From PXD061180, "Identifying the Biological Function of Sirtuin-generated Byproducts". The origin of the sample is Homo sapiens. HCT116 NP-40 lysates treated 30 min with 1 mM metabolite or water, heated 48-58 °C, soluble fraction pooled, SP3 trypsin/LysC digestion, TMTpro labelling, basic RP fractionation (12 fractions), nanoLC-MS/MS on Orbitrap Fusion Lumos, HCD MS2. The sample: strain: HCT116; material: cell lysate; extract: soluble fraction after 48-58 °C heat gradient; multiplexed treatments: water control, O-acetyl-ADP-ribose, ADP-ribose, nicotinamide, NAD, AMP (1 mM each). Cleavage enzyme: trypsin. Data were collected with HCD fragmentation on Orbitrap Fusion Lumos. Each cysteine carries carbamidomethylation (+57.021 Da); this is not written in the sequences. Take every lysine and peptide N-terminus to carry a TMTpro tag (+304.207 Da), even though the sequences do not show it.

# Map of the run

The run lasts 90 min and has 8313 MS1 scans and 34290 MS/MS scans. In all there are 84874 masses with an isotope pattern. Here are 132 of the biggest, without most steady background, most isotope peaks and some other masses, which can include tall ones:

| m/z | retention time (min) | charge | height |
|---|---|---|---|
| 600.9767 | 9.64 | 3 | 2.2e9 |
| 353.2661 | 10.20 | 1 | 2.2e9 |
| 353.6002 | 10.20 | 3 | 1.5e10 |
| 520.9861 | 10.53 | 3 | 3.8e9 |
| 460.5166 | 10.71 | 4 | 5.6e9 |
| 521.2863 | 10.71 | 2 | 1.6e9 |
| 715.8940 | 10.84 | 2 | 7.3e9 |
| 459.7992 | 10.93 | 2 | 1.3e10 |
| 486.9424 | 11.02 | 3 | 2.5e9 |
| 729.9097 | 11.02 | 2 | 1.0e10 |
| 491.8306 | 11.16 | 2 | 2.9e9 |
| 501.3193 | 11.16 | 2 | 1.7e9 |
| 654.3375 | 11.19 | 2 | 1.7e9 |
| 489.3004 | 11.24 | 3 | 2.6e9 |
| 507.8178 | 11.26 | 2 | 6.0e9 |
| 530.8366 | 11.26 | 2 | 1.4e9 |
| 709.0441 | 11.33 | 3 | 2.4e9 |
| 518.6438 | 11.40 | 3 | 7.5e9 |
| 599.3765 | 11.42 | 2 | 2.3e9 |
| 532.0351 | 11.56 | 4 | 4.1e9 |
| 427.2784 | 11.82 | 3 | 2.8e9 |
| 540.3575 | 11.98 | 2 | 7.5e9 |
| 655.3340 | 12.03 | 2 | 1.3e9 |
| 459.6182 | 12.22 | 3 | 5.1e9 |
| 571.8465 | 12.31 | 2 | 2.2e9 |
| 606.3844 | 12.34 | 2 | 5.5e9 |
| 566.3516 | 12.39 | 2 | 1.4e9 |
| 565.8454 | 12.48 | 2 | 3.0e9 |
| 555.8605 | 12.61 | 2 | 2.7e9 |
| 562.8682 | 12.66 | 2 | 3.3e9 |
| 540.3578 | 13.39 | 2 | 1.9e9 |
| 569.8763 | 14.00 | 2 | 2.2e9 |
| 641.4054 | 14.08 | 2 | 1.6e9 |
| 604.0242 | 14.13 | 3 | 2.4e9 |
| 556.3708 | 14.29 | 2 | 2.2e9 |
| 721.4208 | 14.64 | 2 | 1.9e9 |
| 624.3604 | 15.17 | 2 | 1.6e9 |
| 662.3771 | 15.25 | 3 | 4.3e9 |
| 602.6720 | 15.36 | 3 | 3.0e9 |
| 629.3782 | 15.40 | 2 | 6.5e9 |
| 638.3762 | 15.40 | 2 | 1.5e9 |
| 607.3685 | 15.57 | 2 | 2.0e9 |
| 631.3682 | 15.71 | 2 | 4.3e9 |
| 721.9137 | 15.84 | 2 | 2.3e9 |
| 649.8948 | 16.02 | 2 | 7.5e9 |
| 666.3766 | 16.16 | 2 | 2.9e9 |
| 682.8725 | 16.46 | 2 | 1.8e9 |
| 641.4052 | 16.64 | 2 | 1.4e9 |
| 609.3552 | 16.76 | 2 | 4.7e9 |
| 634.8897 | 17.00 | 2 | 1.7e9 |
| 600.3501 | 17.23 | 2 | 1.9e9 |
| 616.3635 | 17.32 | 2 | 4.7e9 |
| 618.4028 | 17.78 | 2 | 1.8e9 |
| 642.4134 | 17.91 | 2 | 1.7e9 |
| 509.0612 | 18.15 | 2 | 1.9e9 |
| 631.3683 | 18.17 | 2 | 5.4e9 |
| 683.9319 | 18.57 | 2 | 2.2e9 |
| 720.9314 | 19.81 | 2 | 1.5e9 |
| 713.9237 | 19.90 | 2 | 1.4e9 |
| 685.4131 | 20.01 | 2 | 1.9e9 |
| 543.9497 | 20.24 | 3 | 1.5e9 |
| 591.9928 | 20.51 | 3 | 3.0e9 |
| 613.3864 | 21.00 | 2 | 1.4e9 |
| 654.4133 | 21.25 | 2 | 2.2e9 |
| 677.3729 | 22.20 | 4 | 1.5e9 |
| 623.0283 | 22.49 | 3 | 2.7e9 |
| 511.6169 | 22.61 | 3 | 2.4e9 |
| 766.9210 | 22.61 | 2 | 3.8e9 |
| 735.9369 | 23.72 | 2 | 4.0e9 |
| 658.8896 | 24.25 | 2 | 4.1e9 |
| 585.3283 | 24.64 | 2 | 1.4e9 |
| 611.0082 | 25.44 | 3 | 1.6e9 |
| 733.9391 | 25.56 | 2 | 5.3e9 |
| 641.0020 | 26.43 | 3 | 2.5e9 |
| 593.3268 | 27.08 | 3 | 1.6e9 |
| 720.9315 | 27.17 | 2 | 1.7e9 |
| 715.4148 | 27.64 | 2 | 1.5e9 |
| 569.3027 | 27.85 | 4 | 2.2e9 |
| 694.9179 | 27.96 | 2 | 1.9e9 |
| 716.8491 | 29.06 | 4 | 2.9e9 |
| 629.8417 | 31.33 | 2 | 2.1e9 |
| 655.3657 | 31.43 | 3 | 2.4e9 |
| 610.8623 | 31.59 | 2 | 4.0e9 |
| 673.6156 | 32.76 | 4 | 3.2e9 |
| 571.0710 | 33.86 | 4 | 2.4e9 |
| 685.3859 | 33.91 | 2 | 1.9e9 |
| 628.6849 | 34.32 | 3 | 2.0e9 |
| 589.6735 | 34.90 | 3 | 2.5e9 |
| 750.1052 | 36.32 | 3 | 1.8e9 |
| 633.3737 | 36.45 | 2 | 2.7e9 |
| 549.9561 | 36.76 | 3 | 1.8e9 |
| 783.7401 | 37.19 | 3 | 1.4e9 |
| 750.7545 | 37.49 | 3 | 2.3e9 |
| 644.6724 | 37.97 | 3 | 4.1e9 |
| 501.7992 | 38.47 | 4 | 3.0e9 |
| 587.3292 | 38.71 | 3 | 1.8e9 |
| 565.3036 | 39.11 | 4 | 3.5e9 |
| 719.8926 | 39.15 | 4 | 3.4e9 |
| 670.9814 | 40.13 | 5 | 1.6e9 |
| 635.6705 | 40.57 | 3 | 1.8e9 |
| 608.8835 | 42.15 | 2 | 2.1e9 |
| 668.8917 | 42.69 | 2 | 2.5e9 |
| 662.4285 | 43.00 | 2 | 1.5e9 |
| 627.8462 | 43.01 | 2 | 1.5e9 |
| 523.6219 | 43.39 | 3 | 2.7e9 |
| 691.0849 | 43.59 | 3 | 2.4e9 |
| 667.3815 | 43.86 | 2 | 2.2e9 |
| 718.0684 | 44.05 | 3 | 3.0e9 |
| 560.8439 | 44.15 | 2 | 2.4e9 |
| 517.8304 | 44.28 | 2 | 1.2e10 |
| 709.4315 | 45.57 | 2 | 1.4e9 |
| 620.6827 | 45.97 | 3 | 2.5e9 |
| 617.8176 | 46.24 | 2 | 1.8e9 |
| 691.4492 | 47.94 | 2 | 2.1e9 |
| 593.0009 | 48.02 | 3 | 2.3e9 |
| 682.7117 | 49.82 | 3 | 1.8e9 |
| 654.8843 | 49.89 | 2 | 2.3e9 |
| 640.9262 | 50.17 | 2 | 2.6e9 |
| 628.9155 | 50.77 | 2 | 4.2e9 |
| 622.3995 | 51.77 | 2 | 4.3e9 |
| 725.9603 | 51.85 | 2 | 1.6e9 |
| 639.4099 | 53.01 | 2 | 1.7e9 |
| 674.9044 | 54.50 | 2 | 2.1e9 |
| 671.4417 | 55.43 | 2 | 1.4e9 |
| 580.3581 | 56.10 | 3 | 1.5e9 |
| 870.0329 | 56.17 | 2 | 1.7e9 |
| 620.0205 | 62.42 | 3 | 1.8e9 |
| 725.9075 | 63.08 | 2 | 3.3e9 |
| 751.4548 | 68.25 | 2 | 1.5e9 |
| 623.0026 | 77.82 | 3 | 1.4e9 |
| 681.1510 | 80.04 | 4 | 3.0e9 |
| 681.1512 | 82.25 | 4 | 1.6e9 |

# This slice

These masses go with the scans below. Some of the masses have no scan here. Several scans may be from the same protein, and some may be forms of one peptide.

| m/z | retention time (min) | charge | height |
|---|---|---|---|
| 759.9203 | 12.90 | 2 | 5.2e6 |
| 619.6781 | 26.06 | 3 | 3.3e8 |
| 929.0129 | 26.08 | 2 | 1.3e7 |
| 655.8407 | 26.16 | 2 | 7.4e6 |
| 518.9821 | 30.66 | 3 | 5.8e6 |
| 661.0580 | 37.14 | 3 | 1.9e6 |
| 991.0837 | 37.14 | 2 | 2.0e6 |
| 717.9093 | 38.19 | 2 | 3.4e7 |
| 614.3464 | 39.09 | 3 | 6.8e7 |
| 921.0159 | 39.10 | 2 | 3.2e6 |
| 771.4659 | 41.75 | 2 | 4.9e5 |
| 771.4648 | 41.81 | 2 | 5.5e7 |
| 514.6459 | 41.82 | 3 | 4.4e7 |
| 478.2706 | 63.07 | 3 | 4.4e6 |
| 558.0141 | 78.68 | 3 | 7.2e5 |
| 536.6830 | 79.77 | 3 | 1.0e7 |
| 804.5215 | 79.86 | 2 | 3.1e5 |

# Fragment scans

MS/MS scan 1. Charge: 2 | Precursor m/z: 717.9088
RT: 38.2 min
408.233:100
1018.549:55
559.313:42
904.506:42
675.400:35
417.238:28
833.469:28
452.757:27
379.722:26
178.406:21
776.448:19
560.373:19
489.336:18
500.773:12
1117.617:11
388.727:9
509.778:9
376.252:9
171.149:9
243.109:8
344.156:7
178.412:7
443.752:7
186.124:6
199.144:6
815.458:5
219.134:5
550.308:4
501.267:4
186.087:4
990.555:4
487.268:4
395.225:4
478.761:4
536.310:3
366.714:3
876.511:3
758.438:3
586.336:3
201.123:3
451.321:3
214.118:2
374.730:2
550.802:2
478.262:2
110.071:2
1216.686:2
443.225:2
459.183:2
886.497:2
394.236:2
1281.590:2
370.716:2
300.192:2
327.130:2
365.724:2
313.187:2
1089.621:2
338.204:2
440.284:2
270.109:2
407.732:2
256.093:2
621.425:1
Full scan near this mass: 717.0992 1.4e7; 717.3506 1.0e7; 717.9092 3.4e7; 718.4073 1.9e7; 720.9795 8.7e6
ID: AIADTGANVVVT, very strong
Peak assignments:
  1018.549 b8
  904.506 b7
  675.400 b4
  833.469 b6
  776.448 b5
  560.373 b3
  489.336 b2
  1117.617 b9
  376.252 b1
  243.109 internal GAN
  344.156 internal TGAN
  815.458 b6-H2O
  219.134 y2
  990.555 a8
  876.511 a7
  758.438 b5-H2O
  201.123 y2-H2O
  1216.686 b10
  886.497 b7-H2O
  300.192 y3-H2O
  313.187 internal NVV
  1089.621 a9

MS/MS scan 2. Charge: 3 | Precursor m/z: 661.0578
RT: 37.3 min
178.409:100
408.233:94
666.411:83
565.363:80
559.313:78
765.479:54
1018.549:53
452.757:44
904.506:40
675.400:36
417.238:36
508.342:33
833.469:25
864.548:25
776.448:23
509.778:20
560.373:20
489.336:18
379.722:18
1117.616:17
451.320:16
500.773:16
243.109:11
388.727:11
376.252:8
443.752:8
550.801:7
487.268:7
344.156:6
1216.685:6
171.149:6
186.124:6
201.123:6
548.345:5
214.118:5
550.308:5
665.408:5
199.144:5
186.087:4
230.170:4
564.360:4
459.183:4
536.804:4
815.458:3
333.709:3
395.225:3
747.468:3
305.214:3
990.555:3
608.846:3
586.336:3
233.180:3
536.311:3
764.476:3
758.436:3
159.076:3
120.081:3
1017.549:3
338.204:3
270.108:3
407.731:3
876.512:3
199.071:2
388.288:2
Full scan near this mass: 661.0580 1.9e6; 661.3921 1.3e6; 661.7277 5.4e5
Compared with scan 1, this peptide measures about 546.35 Da heavier. Shared peaks include scan 1's b3, b4, b5, b6, b7, b8, b9 and b10. Moved by the same mass: scan 1's y2 to 765.479 (y5 here).
ID: AIADTGANVVVTGGK, very strong
Peak assignments:
  666.411 y4
  565.363 y3
  765.479 y5
  1018.549 b8
  904.506 b7
  675.400 b4
  508.342 y2
  833.469 b6
  864.548 y6
  776.448 b5
  560.373 b3
  489.336 b2
  1117.616 b9
  451.320 y1
  243.109 internal GAN
  376.252 b1
  344.156 internal TGAN
  1216.685 b10
  171.149 internal VV-CO
  186.124 internal NV-CO
  201.123 internal VT
  214.118 internal NV
  199.144 internal VV
  186.087 internal AN
  815.458 b6-H2O
  333.709 y4(2+)
  747.468 y5-H2O
  305.214 intact tag
  990.555 a8
  758.436 b5-H2O
  159.076 internal TG
  876.512 a7

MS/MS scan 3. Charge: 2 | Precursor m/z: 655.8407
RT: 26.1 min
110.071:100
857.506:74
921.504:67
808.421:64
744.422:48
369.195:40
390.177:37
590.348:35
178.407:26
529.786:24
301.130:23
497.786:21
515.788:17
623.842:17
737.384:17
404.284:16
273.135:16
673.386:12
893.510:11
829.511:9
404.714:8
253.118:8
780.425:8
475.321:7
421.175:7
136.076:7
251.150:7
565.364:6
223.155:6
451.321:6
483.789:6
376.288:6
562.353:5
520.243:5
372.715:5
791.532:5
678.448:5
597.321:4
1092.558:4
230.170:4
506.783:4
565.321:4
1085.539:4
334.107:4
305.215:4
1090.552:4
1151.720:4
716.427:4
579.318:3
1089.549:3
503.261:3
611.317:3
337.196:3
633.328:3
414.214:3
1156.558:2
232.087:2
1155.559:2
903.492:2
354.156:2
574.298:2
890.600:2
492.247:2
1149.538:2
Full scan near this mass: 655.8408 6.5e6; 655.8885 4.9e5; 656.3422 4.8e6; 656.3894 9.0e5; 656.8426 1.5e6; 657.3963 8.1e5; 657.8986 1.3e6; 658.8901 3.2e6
ID: VADM[Oxidation]ALHYA, very strong
Peak assignments:
  110.071 imm H
  857.506 b6-CH4SO
  921.504 b6
  808.421 b5
  744.422 b5-CH4SO
  390.177 y3
  590.348 b3
  529.786 b7(2+)
  301.130 internal HY
  623.842 precursor-CH4SO(2+)
  737.384 b4
  404.284 b1
  273.135 internal HY-CO
  673.386 b4-CH4SO
  893.510 a6
  253.118 y2
  780.425 a5
  475.321 b2
  136.076 imm Y
  251.150 internal LH
  223.155 internal LH-CO
  376.288 a1
  562.353 a3
  334.107 internal ADM[Oxidation]
  305.215 intact tag
  503.261 y4
  611.317 b8(2+)
  414.214 internal LHY
  903.492 b6-H2O
  574.298 y5

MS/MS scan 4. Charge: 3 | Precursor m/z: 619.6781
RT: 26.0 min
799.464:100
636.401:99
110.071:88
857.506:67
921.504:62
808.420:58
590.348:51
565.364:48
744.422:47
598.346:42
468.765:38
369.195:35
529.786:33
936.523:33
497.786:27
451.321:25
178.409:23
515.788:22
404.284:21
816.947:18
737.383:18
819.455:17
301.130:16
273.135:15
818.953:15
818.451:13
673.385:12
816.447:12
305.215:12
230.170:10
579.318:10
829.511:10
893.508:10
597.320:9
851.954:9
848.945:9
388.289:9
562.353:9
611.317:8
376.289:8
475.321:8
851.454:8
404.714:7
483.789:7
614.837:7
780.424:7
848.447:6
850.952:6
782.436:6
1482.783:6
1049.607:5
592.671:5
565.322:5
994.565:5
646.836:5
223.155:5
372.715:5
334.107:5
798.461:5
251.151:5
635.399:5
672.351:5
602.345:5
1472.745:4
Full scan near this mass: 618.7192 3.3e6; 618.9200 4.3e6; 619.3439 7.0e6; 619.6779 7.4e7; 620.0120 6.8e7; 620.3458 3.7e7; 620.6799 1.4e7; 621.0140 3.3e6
Against scan 3, this peptide measures about 546.35 Da heavier. Recurring here: that scan's b1, b2, b3, b4, b5, b6, b7(2+) and b8(2+). Moved by the same mass: scan 3's y2 to 799.464 (y4 here), y3 to 936.523 (y5 here), y4 to 1049.607 (y6 here).
ID: VADM[Oxidation]ALHYANK, very strong
Peak assignments:
  799.464 y4
  636.401 y3
  110.071 imm H
  857.506 b6-CH4SO
  921.504 b6
  808.420 b5
  590.348 b3
  565.364 y2
  744.422 b5-CH4SO
  598.346 precursor-CH4SO(3+)
  468.765 y5(2+)
  529.786 b7(2+)
  936.523 y5
  451.321 y1
  404.284 b1
  737.383 b4
  301.130 internal HY
  273.135 internal HY-CO
  673.385 b4-CH4SO
  305.215 intact tag
  893.508 a6
  562.353 a3
  611.317 b8(2+)
  376.289 a1
  475.321 b2
  780.424 a5
  782.436 y4-NH3
  1049.607 y6
  994.565 b7-CH4SO
  646.836 b9(2+)
  223.155 internal LH-CO
  334.107 internal ADM[Oxidation]
  251.151 internal LH

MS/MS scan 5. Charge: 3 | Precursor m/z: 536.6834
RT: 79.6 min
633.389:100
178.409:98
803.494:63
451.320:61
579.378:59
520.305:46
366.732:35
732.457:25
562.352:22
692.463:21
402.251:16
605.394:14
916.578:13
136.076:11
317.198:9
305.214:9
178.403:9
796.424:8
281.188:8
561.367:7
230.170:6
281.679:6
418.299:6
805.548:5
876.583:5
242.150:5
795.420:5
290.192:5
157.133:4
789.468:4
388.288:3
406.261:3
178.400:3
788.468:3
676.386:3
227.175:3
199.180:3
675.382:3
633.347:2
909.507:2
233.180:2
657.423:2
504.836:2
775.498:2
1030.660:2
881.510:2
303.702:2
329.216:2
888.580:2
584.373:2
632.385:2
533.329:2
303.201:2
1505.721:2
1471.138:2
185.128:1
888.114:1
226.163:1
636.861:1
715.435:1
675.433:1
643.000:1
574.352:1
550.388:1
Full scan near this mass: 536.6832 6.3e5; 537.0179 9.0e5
ID: TNIVALLQK, very strong
Peak assignments:
  633.389 b3
  803.494 b5
  451.320 y1
  579.378 y2
  520.305 b2
  732.457 b4
  562.352 y2-NH3
  692.463 y3
  605.394 a3
  916.578 b6
  305.214 intact tag
  561.367 y2-H2O
  281.679 y2-NH3(2+)
  805.548 y4
  876.583 y5
  242.150 internal LQ
  290.192 y2(2+)
  157.133 internal AL-CO
  406.261 b1
  227.175 internal LL
  199.180 internal LL-CO
  775.498 a5
  888.580 a6
  185.128 internal AL
  226.163 y1(2+)
  715.435 b4-NH3
  675.433 y3-NH3

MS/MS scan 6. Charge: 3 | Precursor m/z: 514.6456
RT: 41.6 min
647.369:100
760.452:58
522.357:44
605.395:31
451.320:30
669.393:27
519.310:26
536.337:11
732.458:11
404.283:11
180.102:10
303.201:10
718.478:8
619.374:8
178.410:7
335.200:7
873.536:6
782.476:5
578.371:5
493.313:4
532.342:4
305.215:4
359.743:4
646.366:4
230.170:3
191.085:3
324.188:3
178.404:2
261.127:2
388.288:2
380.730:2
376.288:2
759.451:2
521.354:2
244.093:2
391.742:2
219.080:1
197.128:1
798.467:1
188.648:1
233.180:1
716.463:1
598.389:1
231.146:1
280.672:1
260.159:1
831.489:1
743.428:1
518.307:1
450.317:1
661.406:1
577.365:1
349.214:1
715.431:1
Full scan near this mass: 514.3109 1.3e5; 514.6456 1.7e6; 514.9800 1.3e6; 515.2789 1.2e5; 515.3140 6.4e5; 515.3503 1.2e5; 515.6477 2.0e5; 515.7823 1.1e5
ID: VDQIIM[Oxidation]AK, very strong
Peak assignments:
  647.369 b3
  760.452 b4
  522.357 y2
  605.395 y3-CH4SO
  451.320 y1
  669.393 y3
  519.310 b2
  732.458 a4
  404.283 b1
  303.201 y3-CH4SO(2+)
  718.478 y4-CH4SO
  619.374 a3
  335.200 y3(2+)
  873.536 b5
  782.476 y4
  493.313 precursor-CH4SO(3+)
  305.215 intact tag
  359.743 y4-CH4SO(2+)
  191.085 internal M[Oxidation]A-CO
  261.127 internal IM[Oxidation]
  376.288 a1
  244.093 internal DQ
  391.742 y4(2+)
  219.080 internal M[Oxidation]A
  743.428 b4-NH3

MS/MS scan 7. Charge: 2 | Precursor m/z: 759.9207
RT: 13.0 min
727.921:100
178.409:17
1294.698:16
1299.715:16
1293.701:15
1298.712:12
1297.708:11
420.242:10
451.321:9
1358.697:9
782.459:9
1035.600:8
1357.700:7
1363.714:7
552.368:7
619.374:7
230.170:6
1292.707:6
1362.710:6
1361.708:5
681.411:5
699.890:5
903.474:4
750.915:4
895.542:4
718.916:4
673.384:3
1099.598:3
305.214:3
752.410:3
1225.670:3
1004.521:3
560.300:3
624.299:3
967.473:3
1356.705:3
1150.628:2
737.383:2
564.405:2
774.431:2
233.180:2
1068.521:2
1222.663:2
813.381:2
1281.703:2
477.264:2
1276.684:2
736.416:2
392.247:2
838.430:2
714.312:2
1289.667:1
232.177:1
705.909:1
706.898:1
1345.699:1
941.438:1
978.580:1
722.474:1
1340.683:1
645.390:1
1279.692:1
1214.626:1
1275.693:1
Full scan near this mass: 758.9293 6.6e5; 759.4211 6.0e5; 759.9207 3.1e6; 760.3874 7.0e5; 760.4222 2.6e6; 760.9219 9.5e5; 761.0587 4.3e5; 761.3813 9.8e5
ID: DGM[Oxidation]ITETK, very strong
Peak assignments:
  727.921 precursor-CH4SO(2+)
  420.242 b1
  451.321 y1
  782.459 y4
  1035.600 y7-CH4SO
  552.368 y2
  681.411 y3
  903.474 b6-CH4SO
  750.915 precursor-H2O(2+)
  895.542 y5
  673.384 b4-CH4SO
  1099.598 y7
  305.214 intact tag
  1004.521 b7-CH4SO
  560.300 b3-CH4SO
  624.299 b3
  967.473 b6
  737.383 b4
  774.431 b5-CH4SO
  1068.521 b7
  477.264 b2
  392.247 a1
  838.430 b5
  978.580 y6-CH4SO

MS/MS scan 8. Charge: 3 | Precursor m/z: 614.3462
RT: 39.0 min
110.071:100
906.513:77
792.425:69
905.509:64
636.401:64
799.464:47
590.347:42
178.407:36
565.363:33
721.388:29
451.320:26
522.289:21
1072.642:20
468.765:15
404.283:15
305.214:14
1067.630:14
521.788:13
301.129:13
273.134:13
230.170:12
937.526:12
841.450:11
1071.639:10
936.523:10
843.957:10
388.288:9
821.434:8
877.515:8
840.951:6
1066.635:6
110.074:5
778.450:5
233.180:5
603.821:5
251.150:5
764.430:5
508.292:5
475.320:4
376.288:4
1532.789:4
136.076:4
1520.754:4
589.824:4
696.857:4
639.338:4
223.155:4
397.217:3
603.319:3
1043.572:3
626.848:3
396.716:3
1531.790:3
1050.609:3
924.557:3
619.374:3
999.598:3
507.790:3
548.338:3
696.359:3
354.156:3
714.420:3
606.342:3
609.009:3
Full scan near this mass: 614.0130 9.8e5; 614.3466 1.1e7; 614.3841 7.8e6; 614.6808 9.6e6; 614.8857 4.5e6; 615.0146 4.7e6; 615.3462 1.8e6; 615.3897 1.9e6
Compared with scan 4, the neutral mass is about 16.00 Da lighter. Shared peaks include scan 4's b2, b3, y1, y2, y3, y4, y5 and y5(2+). Moved by the same mass, divided by the ion's charge: that scan's b4 to 721.388, b5 to 792.425, b6 to 905.509, b7(2+) to 521.788, b8(2+) to 603.319.
ID: VADMALHYANK, very strong
Peak assignments:
  110.071 imm H
  792.425 b5
  905.509 b6
  636.401 y3
  799.464 y4
  590.347 b3
  565.363 y2
  721.388 b4
  451.320 y1
  468.765 y5(2+)
  404.283 b1
  305.214 intact tag
  521.788 b7(2+)
  301.129 internal HY
  273.134 internal HY-CO
  937.526 y5 isotope
  936.523 y5
  877.515 a6
  603.821 b8(2+) isotope
  251.150 internal LH
  764.430 a5
  475.320 b2
  376.288 a1
  136.076 imm Y
  223.155 internal LH-CO
  603.319 b8(2+)
  619.374 y3-NH3
  548.338 y2-NH3

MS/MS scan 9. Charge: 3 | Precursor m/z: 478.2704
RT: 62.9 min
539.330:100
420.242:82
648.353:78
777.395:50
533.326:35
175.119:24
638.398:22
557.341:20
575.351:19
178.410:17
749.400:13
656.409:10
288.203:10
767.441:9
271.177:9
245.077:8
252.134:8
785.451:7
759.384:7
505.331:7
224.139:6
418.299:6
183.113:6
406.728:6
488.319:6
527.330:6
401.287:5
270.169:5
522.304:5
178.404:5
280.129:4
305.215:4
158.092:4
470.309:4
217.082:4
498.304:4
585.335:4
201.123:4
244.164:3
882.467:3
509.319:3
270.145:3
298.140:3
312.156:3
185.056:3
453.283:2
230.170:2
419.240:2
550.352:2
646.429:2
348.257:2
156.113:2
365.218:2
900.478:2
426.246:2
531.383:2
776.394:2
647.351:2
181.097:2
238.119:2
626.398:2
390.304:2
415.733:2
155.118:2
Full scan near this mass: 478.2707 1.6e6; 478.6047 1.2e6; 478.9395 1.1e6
ID: unassigned

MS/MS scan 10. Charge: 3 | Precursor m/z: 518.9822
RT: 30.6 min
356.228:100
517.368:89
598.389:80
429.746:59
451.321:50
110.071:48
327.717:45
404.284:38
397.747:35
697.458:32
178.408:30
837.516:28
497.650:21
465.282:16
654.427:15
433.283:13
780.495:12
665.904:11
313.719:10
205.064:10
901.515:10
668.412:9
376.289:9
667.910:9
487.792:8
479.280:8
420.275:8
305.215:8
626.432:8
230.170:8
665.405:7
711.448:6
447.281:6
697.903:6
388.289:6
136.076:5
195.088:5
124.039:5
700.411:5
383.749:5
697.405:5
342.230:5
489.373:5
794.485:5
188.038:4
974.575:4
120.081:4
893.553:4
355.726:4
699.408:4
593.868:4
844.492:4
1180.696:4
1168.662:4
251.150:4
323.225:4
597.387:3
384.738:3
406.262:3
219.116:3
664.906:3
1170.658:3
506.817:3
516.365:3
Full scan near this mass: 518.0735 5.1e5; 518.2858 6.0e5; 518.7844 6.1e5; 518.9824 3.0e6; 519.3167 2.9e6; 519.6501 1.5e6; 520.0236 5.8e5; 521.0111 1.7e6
ID: VLHGM[Oxidation]VFK, very strong
Peak assignments:
  356.228 b4(2+)
  517.368 b2
  598.389 y2
  429.746 b5(2+)
  451.321 y1
  110.071 imm H
  327.717 b3(2+)
  404.284 b1
  697.458 y3
  837.516 y5-CH4SO
  497.650 precursor-CH4SO(3+)
  654.427 b3
  780.495 y4-CH4SO
  205.064 internal GM[Oxidation]
  901.515 y5
  376.289 a1
  479.280 b6(2+)
  305.215 intact tag
  626.432 a3
  711.448 b4
  195.088 internal HG
  489.373 a2
  794.485 b5-CH4SO
  974.575 y6-CH4SO
  120.081 imm F
  893.553 b6-CH4SO
  844.492 y4
  251.150 internal LH

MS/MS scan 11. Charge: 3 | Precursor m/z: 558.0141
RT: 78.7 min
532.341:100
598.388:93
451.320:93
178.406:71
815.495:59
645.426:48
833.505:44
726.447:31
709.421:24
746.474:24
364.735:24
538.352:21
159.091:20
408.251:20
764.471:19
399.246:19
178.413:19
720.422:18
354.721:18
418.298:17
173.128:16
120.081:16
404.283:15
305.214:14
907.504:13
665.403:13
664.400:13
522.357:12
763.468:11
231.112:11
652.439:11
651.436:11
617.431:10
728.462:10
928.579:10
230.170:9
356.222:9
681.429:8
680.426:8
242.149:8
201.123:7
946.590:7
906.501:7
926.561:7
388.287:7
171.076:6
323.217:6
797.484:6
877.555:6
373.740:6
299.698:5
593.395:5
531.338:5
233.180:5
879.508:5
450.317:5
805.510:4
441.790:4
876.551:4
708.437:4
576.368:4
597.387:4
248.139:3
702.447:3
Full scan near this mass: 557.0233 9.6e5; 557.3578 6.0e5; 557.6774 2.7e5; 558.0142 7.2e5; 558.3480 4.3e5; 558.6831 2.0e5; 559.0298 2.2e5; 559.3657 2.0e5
ID: LNITSLQFK, very strong
Peak assignments:
  532.341 b2
  598.388 y2
  451.320 y1
  815.495 b5-H2O
  645.426 b3
  833.505 b5
  726.447 y3
  709.421 y3-NH3
  746.474 b4
  418.298 b1
  173.128 internal SL-CO
  120.081 imm F
  305.214 intact tag
  617.431 a3
  728.462 b4-H2O
  928.579 b6-H2O
  242.149 internal LQ
  201.123 internal SL
  946.590 b6
  926.561 y5
  299.698 y2(2+)
  805.510 a5
  708.437 y3-H2O

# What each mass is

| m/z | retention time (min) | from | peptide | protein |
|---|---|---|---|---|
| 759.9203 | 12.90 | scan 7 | DGM[Oxidation]ITETK | CCT8 |
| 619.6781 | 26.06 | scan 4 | VADM[Oxidation]ALHYANK | CCT8 |
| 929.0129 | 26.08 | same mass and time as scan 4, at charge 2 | VADM[Oxidation]ALHYANK | CCT8 |
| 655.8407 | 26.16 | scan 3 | VADM[Oxidation]ALHYA | CCT8 |
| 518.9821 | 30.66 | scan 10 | VLHGM[Oxidation]VFK | CCT8 |
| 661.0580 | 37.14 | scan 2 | AIADTGANVVVTGGK | CCT8 |
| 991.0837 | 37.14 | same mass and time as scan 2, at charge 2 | AIADTGANVVVTGGK | CCT8 |
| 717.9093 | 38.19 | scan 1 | AIADTGANVVVT | CCT8 |
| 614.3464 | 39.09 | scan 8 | VADMALHYANK | CCT8 |
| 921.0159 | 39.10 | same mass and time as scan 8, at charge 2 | VADMALHYANK | CCT8 |
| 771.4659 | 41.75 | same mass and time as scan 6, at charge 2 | VDQIIM[Oxidation]AK | CCT8 |
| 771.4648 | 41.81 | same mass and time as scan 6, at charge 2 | VDQIIM[Oxidation]AK | CCT8 |
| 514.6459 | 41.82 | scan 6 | VDQIIM[Oxidation]AK | CCT8 |
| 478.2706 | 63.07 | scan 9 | unknown | - |
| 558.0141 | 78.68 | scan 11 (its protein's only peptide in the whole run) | LNITSLQFK | POLR1F (rests on one peptide) |
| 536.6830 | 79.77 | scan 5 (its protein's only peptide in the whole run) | TNIVALLQK | MORC2 (rests on one peptide) |
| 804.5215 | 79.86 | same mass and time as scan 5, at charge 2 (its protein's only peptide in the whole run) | TNIVALLQK | MORC2 (rests on one peptide) |

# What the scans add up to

- Scans 1, 2, 3, 4, 6, 7, 8 and 10: 7 peptides of T-complex protein 1 subunit theta (CCT8, P50990). These scans cover residues 217-224, 247-254, 282-307 and 521-528 of its 548 residues.